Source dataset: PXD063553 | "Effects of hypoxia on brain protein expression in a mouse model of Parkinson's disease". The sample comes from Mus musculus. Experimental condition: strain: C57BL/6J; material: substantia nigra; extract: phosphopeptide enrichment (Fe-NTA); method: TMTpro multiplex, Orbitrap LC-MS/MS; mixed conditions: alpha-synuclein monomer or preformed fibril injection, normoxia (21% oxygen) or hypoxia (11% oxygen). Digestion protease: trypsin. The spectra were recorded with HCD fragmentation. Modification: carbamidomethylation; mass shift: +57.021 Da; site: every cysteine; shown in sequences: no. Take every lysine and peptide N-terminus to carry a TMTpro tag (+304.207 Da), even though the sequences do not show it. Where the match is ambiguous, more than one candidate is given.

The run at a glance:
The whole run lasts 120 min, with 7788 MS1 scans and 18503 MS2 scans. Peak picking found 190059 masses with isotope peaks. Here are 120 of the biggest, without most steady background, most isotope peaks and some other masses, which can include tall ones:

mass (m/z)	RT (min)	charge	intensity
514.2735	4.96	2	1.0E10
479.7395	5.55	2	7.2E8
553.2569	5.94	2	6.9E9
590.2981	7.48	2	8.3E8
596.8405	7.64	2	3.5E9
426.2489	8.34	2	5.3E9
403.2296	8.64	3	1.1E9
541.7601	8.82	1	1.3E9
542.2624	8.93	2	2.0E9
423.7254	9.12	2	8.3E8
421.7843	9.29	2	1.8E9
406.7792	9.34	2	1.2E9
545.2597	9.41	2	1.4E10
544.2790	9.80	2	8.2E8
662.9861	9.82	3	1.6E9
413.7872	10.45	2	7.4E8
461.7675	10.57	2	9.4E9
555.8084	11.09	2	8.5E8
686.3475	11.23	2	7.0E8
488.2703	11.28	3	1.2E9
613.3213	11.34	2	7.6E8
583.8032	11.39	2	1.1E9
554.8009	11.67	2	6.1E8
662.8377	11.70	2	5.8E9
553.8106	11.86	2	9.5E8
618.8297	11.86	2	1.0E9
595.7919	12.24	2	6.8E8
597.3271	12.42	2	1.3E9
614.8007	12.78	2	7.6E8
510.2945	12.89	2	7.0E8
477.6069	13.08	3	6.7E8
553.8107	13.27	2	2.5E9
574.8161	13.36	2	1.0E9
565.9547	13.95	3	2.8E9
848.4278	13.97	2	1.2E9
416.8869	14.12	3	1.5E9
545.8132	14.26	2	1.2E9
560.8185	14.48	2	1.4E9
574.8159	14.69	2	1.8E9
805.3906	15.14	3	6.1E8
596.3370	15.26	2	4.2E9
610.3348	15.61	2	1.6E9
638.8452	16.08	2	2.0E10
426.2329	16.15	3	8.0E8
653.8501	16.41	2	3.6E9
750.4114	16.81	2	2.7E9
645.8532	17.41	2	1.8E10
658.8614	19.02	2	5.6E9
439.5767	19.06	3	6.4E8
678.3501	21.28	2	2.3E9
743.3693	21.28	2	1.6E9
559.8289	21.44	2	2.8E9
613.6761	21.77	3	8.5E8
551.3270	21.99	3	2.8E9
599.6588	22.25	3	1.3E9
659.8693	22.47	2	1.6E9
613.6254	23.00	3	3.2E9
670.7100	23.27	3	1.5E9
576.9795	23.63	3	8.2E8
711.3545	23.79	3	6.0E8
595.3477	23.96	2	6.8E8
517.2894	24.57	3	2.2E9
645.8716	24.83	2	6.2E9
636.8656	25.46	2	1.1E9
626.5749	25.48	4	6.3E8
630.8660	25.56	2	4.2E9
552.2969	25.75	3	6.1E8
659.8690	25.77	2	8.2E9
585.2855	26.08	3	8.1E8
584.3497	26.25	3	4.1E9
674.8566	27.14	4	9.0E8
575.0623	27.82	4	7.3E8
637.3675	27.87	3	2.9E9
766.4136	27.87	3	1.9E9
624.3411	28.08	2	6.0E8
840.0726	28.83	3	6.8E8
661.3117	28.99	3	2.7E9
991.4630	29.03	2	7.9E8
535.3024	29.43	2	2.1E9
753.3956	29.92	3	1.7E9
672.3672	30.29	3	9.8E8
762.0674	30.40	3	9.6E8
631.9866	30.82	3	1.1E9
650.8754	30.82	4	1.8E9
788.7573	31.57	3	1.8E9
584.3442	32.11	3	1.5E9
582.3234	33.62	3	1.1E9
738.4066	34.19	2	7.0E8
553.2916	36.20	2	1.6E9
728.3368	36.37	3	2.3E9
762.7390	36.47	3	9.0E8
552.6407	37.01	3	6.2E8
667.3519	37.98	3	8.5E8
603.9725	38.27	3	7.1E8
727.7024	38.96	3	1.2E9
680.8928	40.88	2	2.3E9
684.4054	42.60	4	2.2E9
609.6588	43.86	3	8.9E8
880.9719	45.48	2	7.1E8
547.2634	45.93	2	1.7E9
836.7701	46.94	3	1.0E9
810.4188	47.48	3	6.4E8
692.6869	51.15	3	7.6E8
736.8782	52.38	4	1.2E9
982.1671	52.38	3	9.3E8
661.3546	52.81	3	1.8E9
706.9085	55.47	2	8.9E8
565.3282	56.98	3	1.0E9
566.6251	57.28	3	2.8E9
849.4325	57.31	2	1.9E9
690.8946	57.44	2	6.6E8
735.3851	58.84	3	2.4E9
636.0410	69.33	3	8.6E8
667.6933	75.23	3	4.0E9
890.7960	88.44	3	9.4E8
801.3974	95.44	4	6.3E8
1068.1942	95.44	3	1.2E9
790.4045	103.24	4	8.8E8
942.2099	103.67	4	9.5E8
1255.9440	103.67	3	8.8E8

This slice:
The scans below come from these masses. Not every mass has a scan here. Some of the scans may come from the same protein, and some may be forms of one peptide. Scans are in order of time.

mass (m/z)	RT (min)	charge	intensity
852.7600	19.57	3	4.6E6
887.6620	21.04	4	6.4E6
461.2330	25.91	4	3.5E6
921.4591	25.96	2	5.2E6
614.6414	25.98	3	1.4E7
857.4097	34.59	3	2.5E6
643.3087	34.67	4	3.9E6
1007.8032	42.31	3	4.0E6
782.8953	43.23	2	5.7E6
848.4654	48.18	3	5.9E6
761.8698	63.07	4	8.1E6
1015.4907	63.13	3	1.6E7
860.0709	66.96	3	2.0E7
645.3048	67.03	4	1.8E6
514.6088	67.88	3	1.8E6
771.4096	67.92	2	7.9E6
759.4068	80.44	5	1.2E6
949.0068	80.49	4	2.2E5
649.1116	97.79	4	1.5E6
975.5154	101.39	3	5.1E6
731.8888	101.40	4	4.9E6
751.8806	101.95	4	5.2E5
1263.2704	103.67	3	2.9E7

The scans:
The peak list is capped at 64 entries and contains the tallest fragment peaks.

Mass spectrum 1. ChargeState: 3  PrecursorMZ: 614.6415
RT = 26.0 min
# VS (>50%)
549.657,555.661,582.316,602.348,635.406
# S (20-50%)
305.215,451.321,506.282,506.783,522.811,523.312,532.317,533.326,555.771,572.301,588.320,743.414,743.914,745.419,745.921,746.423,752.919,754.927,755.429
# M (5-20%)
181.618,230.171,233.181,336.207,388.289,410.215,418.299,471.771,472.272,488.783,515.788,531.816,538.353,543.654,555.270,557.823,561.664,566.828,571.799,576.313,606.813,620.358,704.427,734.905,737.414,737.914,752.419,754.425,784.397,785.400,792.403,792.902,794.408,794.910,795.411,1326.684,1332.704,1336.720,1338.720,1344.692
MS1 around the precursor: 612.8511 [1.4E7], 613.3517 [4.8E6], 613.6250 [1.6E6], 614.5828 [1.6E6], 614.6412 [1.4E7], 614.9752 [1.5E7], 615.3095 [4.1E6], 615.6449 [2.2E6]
Best hit: LDS[+79.9663]PSRS[+79.9663]PSK
Match confidence: 98%
Peaks accounted for: 602.348 is b_3-H3PO4, 635.406 is y_3, 533.326 is b_2, 522.811 is y_7-H3PO4++, 451.321 is y_1, 305.215 is whole tag, 418.299 is b_1, 555.270 is b_7-H3PO4++, 538.353 is y_2, 571.799 is y_7++, 471.771 is b_6-H3PO4++, 704.427 is y_4-H3PO4, 784.397 is y_4-H2O

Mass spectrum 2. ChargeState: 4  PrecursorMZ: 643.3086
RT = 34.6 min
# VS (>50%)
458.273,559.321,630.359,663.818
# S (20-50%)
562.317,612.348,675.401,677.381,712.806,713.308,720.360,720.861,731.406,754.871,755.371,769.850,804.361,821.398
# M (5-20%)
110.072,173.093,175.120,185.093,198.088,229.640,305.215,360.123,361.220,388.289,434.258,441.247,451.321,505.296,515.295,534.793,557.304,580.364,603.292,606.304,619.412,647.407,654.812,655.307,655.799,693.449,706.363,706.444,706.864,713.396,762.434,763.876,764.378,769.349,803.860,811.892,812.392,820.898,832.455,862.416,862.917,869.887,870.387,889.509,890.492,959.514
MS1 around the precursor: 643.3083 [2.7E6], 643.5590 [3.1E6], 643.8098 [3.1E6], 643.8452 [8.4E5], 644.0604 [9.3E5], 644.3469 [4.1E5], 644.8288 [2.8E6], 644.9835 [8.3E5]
Best hit: EAGLSQS[+79.9663]HDDLSNTTATPSVR
Match confidence: 95%
Peaks accounted for: 458.273 is y_4, 630.359 is y_6, 663.818 is b_10-H3PO4++, 559.321 is y_5, 562.317 is b_3, 731.406 is y_7, 713.308 is b_10++ 13C, 712.806 is b_10++, 720.861 is b_11-H3PO4++ 13C, 675.401 is b_4, 821.398 is b_13-H3PO4++ 13C, 804.361 is b_12-H2O++ 13C, 720.360 is b_11-H3PO4++, 612.348 is y_6-H2O, 769.850 is b_11++ 13C, 764.378 is b_12-H3PO4++ 13C, 175.120 is y_1, 229.640 is y_4++, 441.247 is y_4-NH3, 820.898 is b_13-H3PO4++, 803.860 is b_12-H2O++, 361.220 is y_3, 769.349 is b_11++, 606.304 is b_9-H3PO4++, 434.258 is b_1, 763.876 is b_12-H3PO4++, 110.072 is imm(H), 713.396 is y_7-H2O, 762.434 is b_5, 185.093 is internal PS, 832.455 is y_8, 505.296 is b_2, 870.387 is b_13++ 13C, 959.514 is b_7-H3PO4, 890.492 is b_6, 647.407 is a_4, 869.887 is b_13++, 305.215 is whole tag, 173.093 is internal TA

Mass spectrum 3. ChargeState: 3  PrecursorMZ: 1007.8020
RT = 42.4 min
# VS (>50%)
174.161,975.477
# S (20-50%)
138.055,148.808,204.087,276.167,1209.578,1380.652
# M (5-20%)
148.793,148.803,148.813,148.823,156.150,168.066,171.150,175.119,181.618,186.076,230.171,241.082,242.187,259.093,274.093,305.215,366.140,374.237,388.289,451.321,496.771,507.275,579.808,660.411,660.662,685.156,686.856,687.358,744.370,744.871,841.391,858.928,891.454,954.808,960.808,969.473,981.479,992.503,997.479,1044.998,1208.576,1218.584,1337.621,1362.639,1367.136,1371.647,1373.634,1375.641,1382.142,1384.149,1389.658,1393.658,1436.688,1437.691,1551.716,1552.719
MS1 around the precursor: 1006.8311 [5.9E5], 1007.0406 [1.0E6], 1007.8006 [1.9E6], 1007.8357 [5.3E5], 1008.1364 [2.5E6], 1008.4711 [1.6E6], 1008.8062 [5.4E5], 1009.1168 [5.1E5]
Best hit: SDISERPS[+79.9663]VDDVESETGSTGALETR
Match confidence: 80%
Competing matches: SDIS[+79.9663]ERPSVDDVESETGSTGALETR 10%
Fragments explained for the first candidate: 975.477 is y_10-NH3, 276.167 is y_2, 744.871 is b_11-H3PO4++ 13C, 744.370 is b_11-H3PO4++, 1437.691 is y_14 13C, 1436.688 is y_14, 507.275 is b_2, 579.808 is b_8-H3PO4++, 305.215 is whole tag, 175.119 is y_1, 1552.719 is y_15 13C, 496.771 is b_6++, 1208.576 is y_12, 992.503 is y_10, 687.358 is b_10-H3PO4++ 13C, 686.856 is b_10-H3PO4++, 891.454 is y_9, 1337.621 is y_13, 1551.716 is y_15

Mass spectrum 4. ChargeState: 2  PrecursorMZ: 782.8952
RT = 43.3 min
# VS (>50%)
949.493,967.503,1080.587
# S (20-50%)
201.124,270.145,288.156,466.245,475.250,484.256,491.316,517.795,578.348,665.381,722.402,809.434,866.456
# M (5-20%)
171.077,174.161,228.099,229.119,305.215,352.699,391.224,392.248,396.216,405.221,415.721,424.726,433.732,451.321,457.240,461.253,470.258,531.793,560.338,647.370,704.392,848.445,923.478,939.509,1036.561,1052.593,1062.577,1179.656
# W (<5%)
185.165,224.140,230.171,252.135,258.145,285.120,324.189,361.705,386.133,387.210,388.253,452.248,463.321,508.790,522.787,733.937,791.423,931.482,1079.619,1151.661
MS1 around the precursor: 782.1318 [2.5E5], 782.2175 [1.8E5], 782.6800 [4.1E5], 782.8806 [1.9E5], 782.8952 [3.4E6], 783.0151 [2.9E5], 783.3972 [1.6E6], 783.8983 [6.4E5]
Best hit: SVSSGSGTLVST[+79.9663]V
Match confidence: 80%
Competing matches: SVSSGSGTLVS[+79.9663]TV 20%
Fragments explained for the first candidate: 967.503 is b_8, 949.493 is b_8-H2O, 1080.587 is b_9, 288.156 is y_3-H3PO4, 201.124 is y_2-H3PO4, 866.456 is b_7, 491.316 is b_2, 722.402 is b_5, 578.348 is b_3, 809.434 is b_6, 665.381 is b_4, 1179.656 is b_10, 392.248 is b_1, 1062.577 is b_9-H2O, 939.509 is a_8, 1052.593 is a_9, 647.370 is b_4-H2O, 704.392 is b_5-H2O, 560.338 is b_3-H2O, 848.445 is b_7-H2O, 305.215 is whole tag, 463.321 is a_2, 386.133 is y_3, 1151.661 is a_10, 791.423 is b_6-H2O

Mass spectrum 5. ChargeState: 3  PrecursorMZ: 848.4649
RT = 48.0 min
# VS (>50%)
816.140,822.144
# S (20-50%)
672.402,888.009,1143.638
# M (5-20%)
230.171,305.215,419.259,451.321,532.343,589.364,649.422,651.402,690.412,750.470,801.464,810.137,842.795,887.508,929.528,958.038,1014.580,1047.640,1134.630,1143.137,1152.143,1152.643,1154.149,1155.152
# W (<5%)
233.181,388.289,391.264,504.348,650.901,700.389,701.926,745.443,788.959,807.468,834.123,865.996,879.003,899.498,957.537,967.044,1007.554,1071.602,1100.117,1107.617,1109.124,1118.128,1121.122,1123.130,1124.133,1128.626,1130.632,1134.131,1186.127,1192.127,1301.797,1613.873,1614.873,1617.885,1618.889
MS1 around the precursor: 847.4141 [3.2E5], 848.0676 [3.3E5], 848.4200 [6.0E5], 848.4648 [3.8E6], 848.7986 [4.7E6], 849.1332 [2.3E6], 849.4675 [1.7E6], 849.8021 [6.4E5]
Best hit: NLGT[+79.9663]PTSSTPRPSITPTK
Match confidence: 75%
Competing matches: NLGTPTS[+79.9663]STPRPSITPTK 10%; NLGTPTSST[+79.9663]PRPSITPTK 5%; NLGTPT[+79.9663]SSTPRPSITPTK 5%
Fragments explained for the first candidate: 672.402 is b_4-H3PO4, 419.259 is b_1, 887.508 is y_14++, 649.422 is y_3, 532.343 is b_2, 451.321 is y_1, 842.795 is precursor-NH3+++, 589.364 is b_3, 305.215 is whole tag, 1047.640 is y_7, 750.470 is y_4, 651.402 is y_9++ 13C, 504.348 is a_2, 650.901 is y_9++, 957.537 is b_7-H3PO4, 391.264 is a_1

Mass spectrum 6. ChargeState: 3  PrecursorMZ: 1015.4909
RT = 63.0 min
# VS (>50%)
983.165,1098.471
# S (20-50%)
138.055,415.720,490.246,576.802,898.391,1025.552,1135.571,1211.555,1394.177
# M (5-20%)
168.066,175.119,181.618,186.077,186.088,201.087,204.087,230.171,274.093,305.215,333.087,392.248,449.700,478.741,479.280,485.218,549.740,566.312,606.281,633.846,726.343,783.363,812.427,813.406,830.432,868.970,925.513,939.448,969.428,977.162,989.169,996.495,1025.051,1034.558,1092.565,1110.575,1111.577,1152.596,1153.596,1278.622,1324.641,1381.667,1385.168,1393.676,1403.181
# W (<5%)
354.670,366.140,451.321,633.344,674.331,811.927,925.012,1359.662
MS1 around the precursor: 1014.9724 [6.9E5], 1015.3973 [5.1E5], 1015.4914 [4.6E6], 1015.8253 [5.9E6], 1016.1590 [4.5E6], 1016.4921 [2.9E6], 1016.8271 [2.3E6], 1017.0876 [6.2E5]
Best hit: SSSCGDAELLGQATLPVGS[+79.9663]PSRPMSR
Match confidence: 99%
Peaks accounted for: 1098.471 is b_8, 490.246 is y_4, 898.391 is b_6, 415.720 is y_7++, 576.802 is y_11-H3PO4++, 1211.555 is b_9, 969.428 is b_7, 1153.596 is y_11-H3PO4 13C, 1152.596 is y_11-H3PO4, 1025.051 is y_20-H3PO4++, 566.312 is b_3, 175.119 is y_1, 392.248 is b_1, 726.343 is b_4, 812.427 is y_7-H2O, 925.513 is y_18-H3PO4++ 13C, 1324.641 is b_10, 478.741 is y_9-H3PO4++, 479.280 is b_2, 201.087 is internal AE, 333.087 is internal CGD, 830.432 is y_7, 305.215 is whole tag, 1381.667 is b_11, 783.363 is b_5, 813.406 is y_7-NH3, 633.846 is y_12-H3PO4++ 13C, 186.088 is internal GQ, 811.927 is y_16-H3PO4++, 633.344 is y_12-H3PO4++, 925.012 is y_18-H3PO4++

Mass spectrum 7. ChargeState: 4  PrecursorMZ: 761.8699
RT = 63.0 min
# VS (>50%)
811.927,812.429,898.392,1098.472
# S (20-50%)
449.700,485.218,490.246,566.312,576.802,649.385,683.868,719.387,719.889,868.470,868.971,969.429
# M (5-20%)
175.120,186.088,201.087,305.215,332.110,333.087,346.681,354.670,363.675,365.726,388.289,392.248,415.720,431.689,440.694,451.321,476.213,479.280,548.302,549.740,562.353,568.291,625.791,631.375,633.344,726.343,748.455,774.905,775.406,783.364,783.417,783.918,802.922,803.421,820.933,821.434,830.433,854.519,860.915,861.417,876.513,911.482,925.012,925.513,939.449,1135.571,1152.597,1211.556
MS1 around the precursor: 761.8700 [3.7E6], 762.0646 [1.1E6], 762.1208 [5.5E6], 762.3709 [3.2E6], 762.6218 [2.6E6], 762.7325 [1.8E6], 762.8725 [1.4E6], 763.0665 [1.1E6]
Same neutral mass as scan 6, in a different charge state and at about the same time. The peaks in common include scan 6's b_6, b_7, b_8, b_9, y_1, y_4, y_7 and y_7++.
Best hit: SSSCGDAELLGQATLPVGS[+79.9663]PSRPMSR
Match confidence: 98%
Peaks accounted for: 812.429 is y_7-H2O, 811.927 is y_16-H3PO4++, 1098.472 is b_8, 898.392 is b_6, 576.802 is y_11-H3PO4++, 868.971 is y_17-H3PO4++ 13C, 490.246 is y_4, 566.312 is b_3, 868.470 is y_17-H3PO4++, 683.868 is y_13-H3PO4++, 719.889 is y_14-H3PO4++ 13C, 719.387 is y_14-H3PO4++, 969.429 is b_7, 201.087 is internal AE, 726.343 is b_4, 1152.597 is y_11-H3PO4, 333.087 is internal CGD, 925.513 is y_18-H3PO4++ 13C, 830.433 is y_7, 1211.556 is b_9, 783.364 is b_5, 479.280 is b_2, 633.344 is y_12-H3PO4++, 625.791 is y_11++, 548.302 is b_3-H2O, 415.720 is y_7++, 392.248 is b_1, 783.918 is y_15-H3PO4++ 13C, 186.088 is internal GQ, 861.417 is y_16++ 13C, 925.012 is y_18-H3PO4++, 783.417 is y_15-H3PO4++, 175.120 is y_1, 305.215 is whole tag, 860.915 is y_16++

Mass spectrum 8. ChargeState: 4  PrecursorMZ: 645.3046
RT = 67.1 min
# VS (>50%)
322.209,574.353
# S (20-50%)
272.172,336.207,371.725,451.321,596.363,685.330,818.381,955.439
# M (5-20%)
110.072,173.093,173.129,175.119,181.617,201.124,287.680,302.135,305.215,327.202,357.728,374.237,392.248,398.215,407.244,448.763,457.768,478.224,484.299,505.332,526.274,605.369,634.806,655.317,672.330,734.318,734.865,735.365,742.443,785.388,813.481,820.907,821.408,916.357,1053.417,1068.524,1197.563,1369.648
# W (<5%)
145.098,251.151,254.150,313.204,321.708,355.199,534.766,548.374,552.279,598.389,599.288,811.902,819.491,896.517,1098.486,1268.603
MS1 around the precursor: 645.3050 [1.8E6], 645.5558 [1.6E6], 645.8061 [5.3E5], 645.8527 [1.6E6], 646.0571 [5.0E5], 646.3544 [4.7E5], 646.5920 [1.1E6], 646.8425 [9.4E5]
Best hit: SLS[+79.9663]PAATVTAELHYEQGS[+79.9663]PR
Match confidence: 99%
Peaks accounted for: 574.353 is b_3-H3PO4, 272.172 is y_2, 818.381 is y_7-H3PO4, 955.439 is y_8-H3PO4, 685.330 is y_12-H3PO4++, 392.248 is b_1, 742.443 is b_5-H3PO4, 655.317 is y_6-H3PO4, 478.224 is y_8-H3PO4++, 173.129 is internal TV-CO, 110.072 is imm(H), 785.388 is y_14-H3PO4++, 916.357 is y_7, 1068.524 is y_9-H3PO4, 175.119 is y_1, 173.093 is internal AT, 735.365 is y_13-H3PO4++ 13C, 1197.563 is y_10-H3PO4, 821.408 is y_15-H3PO4++ 13C, 813.481 is b_6-H3PO4, 734.865 is y_13-H3PO4++, 634.806 is y_11-H3PO4++, 1369.648 is y_12-H3PO4, 302.135 is internal TAE, 1053.417 is y_8, 201.124 is internal TV, 526.274 is y_5-H3PO4, 505.332 is b_2, 734.318 is y_12++, 820.907 is y_15-H3PO4++, 305.215 is whole tag, 398.215 is y_4-H3PO4, 672.330 is b_3, 1268.603 is y_11-H3PO4, 534.766 is y_9-H3PO4++, 145.098 is internal AT-CO, 251.151 is internal LH, 599.288 is y_10-H3PO4++

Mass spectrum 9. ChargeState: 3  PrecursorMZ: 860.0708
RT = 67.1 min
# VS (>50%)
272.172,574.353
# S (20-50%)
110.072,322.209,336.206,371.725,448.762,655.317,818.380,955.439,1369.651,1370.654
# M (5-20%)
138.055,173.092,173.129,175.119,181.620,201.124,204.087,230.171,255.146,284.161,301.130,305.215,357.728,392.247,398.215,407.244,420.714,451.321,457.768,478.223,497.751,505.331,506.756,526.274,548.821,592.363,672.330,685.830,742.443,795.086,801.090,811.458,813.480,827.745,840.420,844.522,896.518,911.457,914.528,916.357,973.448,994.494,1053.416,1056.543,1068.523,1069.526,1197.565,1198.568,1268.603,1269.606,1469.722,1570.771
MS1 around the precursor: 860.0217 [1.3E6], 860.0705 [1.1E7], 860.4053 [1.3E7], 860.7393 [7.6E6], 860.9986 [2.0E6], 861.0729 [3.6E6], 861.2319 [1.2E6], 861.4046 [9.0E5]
The same neutral mass as scan 8, at another charge and at about the same time. Recurring here: that scan's b_1, b_2, b_3, y_1, y_2, y_7 and y_8.
Best hit: SLS[+79.9663]PAATVTAELHYEQGS[+79.9663]PR
Match confidence: 99%
Peaks accounted for: 272.172 is y_2, 574.353 is b_3-H3PO4, 818.380 is y_7-H3PO4, 955.439 is y_8-H3PO4, 1370.654 is y_12-H3PO4 13C, 110.072 is imm(H), 655.317 is y_6-H3PO4, 1369.651 is y_12-H3PO4, 175.119 is y_1, 1269.606 is y_11-H3PO4 13C, 1069.526 is y_9-H3PO4 13C, 813.480 is b_6-H3PO4, 1068.523 is y_9-H3PO4, 911.457 is b_6, 392.247 is b_1, 742.443 is b_5-H3PO4, 478.223 is y_8-H3PO4++, 994.494 is b_7-H2O, 1268.603 is y_11-H3PO4, 526.274 is y_5-H3PO4, 1197.565 is y_10-H3PO4, 840.420 is b_5, 505.331 is b_2, 305.215 is whole tag, 398.215 is y_4-H3PO4, 173.092 is internal AT, 914.528 is b_7-H3PO4, 672.330 is b_3, 916.357 is y_7, 301.130 is internal HY, 201.124 is internal TV, 255.146 is y_2-NH3, 173.129 is internal TV-CO, 1053.416 is y_8

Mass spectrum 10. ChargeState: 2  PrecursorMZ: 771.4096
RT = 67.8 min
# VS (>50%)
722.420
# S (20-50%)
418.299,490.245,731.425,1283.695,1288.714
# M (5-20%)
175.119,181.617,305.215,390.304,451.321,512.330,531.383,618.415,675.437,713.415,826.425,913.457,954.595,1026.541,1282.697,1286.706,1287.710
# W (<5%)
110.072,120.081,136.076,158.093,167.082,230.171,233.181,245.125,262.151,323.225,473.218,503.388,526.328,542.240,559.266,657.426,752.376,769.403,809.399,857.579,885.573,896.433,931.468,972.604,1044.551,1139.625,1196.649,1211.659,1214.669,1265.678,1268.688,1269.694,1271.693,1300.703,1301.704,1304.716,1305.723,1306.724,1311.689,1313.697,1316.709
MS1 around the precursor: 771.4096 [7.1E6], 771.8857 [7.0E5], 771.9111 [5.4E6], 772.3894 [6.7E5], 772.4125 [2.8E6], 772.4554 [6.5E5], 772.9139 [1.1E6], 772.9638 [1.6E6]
Best hit: LISGPLS[+79.9663]PMSR
Match confidence: 99%
Peaks accounted for: 722.420 is precursor-H3PO4++, 490.245 is y_4, 418.299 is b_1, 1026.541 is y_10-H3PO4, 913.457 is y_9-H3PO4, 531.383 is b_2, 954.595 is b_7-H3PO4, 675.437 is b_4, 305.215 is whole tag, 390.304 is a_1, 175.119 is y_1, 618.415 is b_3, 826.425 is y_8-H3PO4, 769.403 is y_7-H3PO4, 473.218 is y_4-NH3, 262.151 is y_2, 559.266 is y_5-H3PO4, 885.573 is b_6, 857.579 is a_6, 503.388 is a_2, 657.426 is b_4-H2O, 245.125 is y_2-NH3, 158.093 is y_1-NH3

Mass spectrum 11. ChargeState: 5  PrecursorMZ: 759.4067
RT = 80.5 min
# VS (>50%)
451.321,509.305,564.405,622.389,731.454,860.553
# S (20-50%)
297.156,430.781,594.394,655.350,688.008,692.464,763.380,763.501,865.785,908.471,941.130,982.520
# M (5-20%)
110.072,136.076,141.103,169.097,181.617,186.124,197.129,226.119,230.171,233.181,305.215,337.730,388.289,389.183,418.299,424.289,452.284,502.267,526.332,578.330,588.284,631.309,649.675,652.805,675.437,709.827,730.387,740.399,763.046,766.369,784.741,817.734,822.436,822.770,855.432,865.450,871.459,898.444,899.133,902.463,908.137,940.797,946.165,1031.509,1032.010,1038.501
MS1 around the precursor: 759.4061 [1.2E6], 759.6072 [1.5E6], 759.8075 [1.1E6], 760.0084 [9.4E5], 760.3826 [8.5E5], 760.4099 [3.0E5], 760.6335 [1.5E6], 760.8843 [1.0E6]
Best hit: LCYNS[+79.9663]NHENLKPQYLEQLPAQLK
Match confidence: 99%
Peaks accounted for: 451.321 is y_1, 564.405 is y_2, 860.553 is y_5, 688.008 is b_11+++, 430.781 is y_5++, 692.464 is y_3, 297.156 is internal PAQ, 982.520 is b_11-H3PO4++, 763.380 is b_13+++ 13C, 941.130 is b_17+++ 13C, 763.501 is y_4, 305.215 is whole tag, 675.437 is y_3-NH3, 855.432 is b_4, 389.183 is internal PQY, 1032.010 is b_11++ 13C, 763.046 is b_13+++, 940.797 is b_17+++, 709.827 is b_9-H3PO4++, 766.369 is b_10-H3PO4++, 652.805 is b_8-H3PO4++, 136.076 is imm(Y), 631.309 is internal PQYLE, 1031.509 is b_11++, 588.284 is b_7-H3PO4++, 1038.501 is b_6-H3PO4, 418.299 is b_1, 110.072 is imm(H), 502.267 is internal PQYL, 578.330 is b_2

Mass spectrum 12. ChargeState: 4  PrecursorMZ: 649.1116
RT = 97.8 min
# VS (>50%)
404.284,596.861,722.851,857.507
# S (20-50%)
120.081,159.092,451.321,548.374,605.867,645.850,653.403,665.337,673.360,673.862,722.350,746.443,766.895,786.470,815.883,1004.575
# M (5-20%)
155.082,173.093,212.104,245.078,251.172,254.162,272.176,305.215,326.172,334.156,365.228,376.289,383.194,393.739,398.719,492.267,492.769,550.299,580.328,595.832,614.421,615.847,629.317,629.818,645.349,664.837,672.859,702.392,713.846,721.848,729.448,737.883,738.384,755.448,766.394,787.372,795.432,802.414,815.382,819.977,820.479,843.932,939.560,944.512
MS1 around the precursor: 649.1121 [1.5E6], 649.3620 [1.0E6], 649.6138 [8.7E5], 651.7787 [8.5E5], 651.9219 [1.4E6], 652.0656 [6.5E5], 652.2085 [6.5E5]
Best hit: VPLDGAFWIPRPPAGS[+79.9663]PK
Match confidence: 99%
Peaks accounted for: 404.284 is b_1, 596.861 is y_9-H3PO4++, 857.507 is b_6, 159.092 is imm(W), 120.081 is imm(F), 645.850 is y_9++, 548.374 is y_2, 1004.575 is b_7, 746.443 is y_11-H3PO4++, 786.470 is b_5, 451.321 is y_1, 653.403 is y_10-H3PO4++, 326.172 is internal PLD, 729.448 is b_4, 305.215 is whole tag, 254.162 is internal PR, 702.392 is y_10++, 614.421 is b_3, 795.432 is y_11++, 376.289 is a_1, 939.560 is y_7-H3PO4, 383.194 is internal PLDG, 334.156 is internal FW, 820.479 is y_12-H3PO4++ 13C, 819.977 is y_12-H3PO4++

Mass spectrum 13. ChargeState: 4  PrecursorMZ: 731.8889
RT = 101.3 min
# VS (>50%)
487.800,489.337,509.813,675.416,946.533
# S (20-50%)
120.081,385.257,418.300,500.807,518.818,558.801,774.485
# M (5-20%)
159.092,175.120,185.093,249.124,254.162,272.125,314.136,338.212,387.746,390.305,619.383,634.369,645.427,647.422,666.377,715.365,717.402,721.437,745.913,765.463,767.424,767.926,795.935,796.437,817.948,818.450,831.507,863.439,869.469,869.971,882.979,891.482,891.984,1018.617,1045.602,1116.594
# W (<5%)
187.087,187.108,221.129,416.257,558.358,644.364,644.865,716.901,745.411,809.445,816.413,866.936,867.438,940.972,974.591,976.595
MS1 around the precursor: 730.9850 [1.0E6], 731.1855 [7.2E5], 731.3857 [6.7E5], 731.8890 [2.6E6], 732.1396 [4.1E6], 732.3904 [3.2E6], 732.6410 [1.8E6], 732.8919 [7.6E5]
Best hit: LAWVGDVFTTTPTDPRPLTS[+79.9663]PLR
Match confidence: 90%
Competing matches: LAWVGDVFTTTPTDPRPLT[+79.9663]SPLR 10%
Fragments explained for the first candidate: 509.813 is y_9-H3PO4++, 675.416 is b_3, 946.533 is b_6, 489.337 is b_2, 558.801 is y_9++, 385.257 is y_3, 418.300 is b_1, 120.081 is imm(F), 774.485 is b_4, 272.125 is internal VGD, 1045.602 is b_7, 175.120 is y_1, 254.162 is internal PR, 159.092 is imm(W), 891.984 is y_16-H3PO4++ 13C, 647.422 is a_3, 818.450 is y_15-H3PO4++ 13C, 1018.617 is y_9-H3PO4, 1116.594 is y_9, 666.377 is y_12-H3PO4++, 314.136 is internal PTD, 767.926 is y_14-H3PO4++ 13C, 817.948 is y_15-H3PO4++, 765.463 is y_7-H3PO4, 767.424 is y_14-H3PO4++, 891.482 is y_16-H3PO4++, 831.507 is b_5, 715.365 is y_12++, 249.124 is internal FT, 863.439 is y_7, 390.305 is a_1, 717.402 is y_13-H3PO4++ 13C, 867.438 is y_15++ 13C, 816.413 is y_14++, 716.901 is y_13-H3PO4++, 866.936 is y_15++, 221.129 is internal FT-CO

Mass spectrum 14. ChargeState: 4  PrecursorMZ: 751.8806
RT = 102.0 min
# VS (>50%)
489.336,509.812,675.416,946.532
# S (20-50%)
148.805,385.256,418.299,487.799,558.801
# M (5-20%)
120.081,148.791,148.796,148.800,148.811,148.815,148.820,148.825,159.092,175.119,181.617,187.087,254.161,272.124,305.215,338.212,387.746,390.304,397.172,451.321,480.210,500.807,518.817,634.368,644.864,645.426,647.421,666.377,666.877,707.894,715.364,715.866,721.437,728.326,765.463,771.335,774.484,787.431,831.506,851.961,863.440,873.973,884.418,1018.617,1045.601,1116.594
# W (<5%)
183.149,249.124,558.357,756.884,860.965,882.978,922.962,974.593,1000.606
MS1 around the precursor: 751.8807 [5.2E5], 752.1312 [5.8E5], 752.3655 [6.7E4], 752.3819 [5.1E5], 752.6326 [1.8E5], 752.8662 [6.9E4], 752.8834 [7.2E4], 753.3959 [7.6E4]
Compared with scan 13, the neutral mass is about 79.97 Da heavier. Recurring here: that scan's b_6, b_7, y_1, y_3, y_7, y_9, y_9++ and y_12++.
Best hit: LAWVGDVFTTT[+79.9663]PTDPRPLTS[+79.9663]PLR
Match confidence: 85%
Competing matches: LAWVGDVFTTT[+79.9663]PTDPRPLT[+79.9663]SPLR 5%
Fragments explained for the first candidate: 675.416 is b_3, 509.812 is y_9-H3PO4++, 489.336 is b_2, 946.532 is b_6, 558.801 is y_9++, 418.299 is b_1, 385.256 is y_3, 120.081 is imm(F), 159.092 is imm(W), 774.484 is b_4, 175.119 is y_1, 1018.617 is y_9-H3PO4, 272.124 is internal VGD, 1116.594 is y_9, 647.421 is a_3, 1045.601 is b_7, 254.161 is internal PR, 666.877 is y_12-H3PO4++ 13C, 666.377 is y_12-H3PO4++, 390.304 is a_1, 831.506 is b_5, 715.364 is y_12++, 863.440 is y_7, 305.215 is whole tag, 765.463 is y_7-H3PO4, 756.884 is y_13-H3PO4++, 249.124 is internal FT

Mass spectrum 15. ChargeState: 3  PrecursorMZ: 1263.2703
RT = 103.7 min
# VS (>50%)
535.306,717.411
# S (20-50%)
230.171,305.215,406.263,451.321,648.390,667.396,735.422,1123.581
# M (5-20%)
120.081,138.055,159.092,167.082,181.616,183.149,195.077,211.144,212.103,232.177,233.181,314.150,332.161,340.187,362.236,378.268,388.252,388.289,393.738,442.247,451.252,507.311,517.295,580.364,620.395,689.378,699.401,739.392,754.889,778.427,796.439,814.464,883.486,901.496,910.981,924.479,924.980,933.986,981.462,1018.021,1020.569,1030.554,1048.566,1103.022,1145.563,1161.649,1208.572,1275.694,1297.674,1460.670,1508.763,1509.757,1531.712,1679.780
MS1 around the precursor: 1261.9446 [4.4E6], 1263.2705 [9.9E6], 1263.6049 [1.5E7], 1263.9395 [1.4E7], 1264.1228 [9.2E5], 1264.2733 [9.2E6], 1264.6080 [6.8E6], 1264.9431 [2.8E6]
Best hit: no peptide assigned

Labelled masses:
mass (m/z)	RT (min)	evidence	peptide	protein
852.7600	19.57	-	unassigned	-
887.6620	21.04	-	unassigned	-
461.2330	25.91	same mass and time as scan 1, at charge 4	LDS[+79.9663]PSRS[+79.9663]PSK	C2cd2l
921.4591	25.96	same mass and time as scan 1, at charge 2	LDS[+79.9663]PSRS[+79.9663]PSK	C2cd2l
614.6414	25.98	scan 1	LDS[+79.9663]PSRS[+79.9663]PSK	C2cd2l
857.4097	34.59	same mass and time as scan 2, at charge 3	EAGLSQS[+79.9663]HDDLSNTTATPSVR	C2cd2l
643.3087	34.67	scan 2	EAGLSQS[+79.9663]HDDLSNTTATPSVR	C2cd2l
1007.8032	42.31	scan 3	SDISERPS[+79.9663]VDDVESETGSTGALETR (site uncertain)	C2cd2l
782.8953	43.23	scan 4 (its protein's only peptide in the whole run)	SVSSGSGTLVST[+79.9663]V (site uncertain)	Baiap2 (or a close relative) (rests on one peptide)
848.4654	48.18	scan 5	NLGT[+79.9663]PTSSTPRPSITPTK (site uncertain)	C2cd2l
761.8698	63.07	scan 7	SSSCGDAELLGQATLPVGS[+79.9663]PSRPMSR	C2cd2l
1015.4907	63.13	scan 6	SSSCGDAELLGQATLPVGS[+79.9663]PSRPMSR	C2cd2l
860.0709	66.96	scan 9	SLS[+79.9663]PAATVTAELHYEQGS[+79.9663]PR	C2cd2l
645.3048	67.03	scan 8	SLS[+79.9663]PAATVTAELHYEQGS[+79.9663]PR	C2cd2l
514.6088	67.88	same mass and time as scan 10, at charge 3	LISGPLS[+79.9663]PMSR	Prrc2a
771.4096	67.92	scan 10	LISGPLS[+79.9663]PMSR	Prrc2a
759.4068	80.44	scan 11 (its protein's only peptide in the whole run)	LCYNS[+79.9663]NHENLKPQYLEQLPAQLK	Gstm5 (rests on one peptide)
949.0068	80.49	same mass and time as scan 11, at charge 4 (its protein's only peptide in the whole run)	LCYNS[+79.9663]NHENLKPQYLEQLPAQLK	Gstm5 (rests on one peptide)
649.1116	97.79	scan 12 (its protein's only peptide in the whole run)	VPLDGAFWIPRPPAGS[+79.9663]PK	Ifitm10 (rests on one peptide)
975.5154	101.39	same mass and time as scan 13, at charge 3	LAWVGDVFTTTPTDPRPLTS[+79.9663]PLR (site uncertain)	Prrc2a
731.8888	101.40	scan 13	LAWVGDVFTTTPTDPRPLTS[+79.9663]PLR (site uncertain)	Prrc2a
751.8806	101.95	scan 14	LAWVGDVFTTT[+79.9663]PTDPRPLTS[+79.9663]PLR (site uncertain)	Prrc2a
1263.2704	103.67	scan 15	unassigned	-

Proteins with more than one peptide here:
- Scans 1, 2, 3, 5, 6, 7, 8 and 9: 6 peptides of Phospholipid transfer protein C2CD2L (C2cd2l, Q80X80). These scans cover residues 356-381, 394-431, 462-471, 606-630 and 656-676 of its 706 residues.
- Scans 10, 13 and 14: 2 peptides of Protein PRRC2A (Prrc2a, Q7TSC1). These scans cover residues 789-811 and 1211-1221 of its 2158 residues.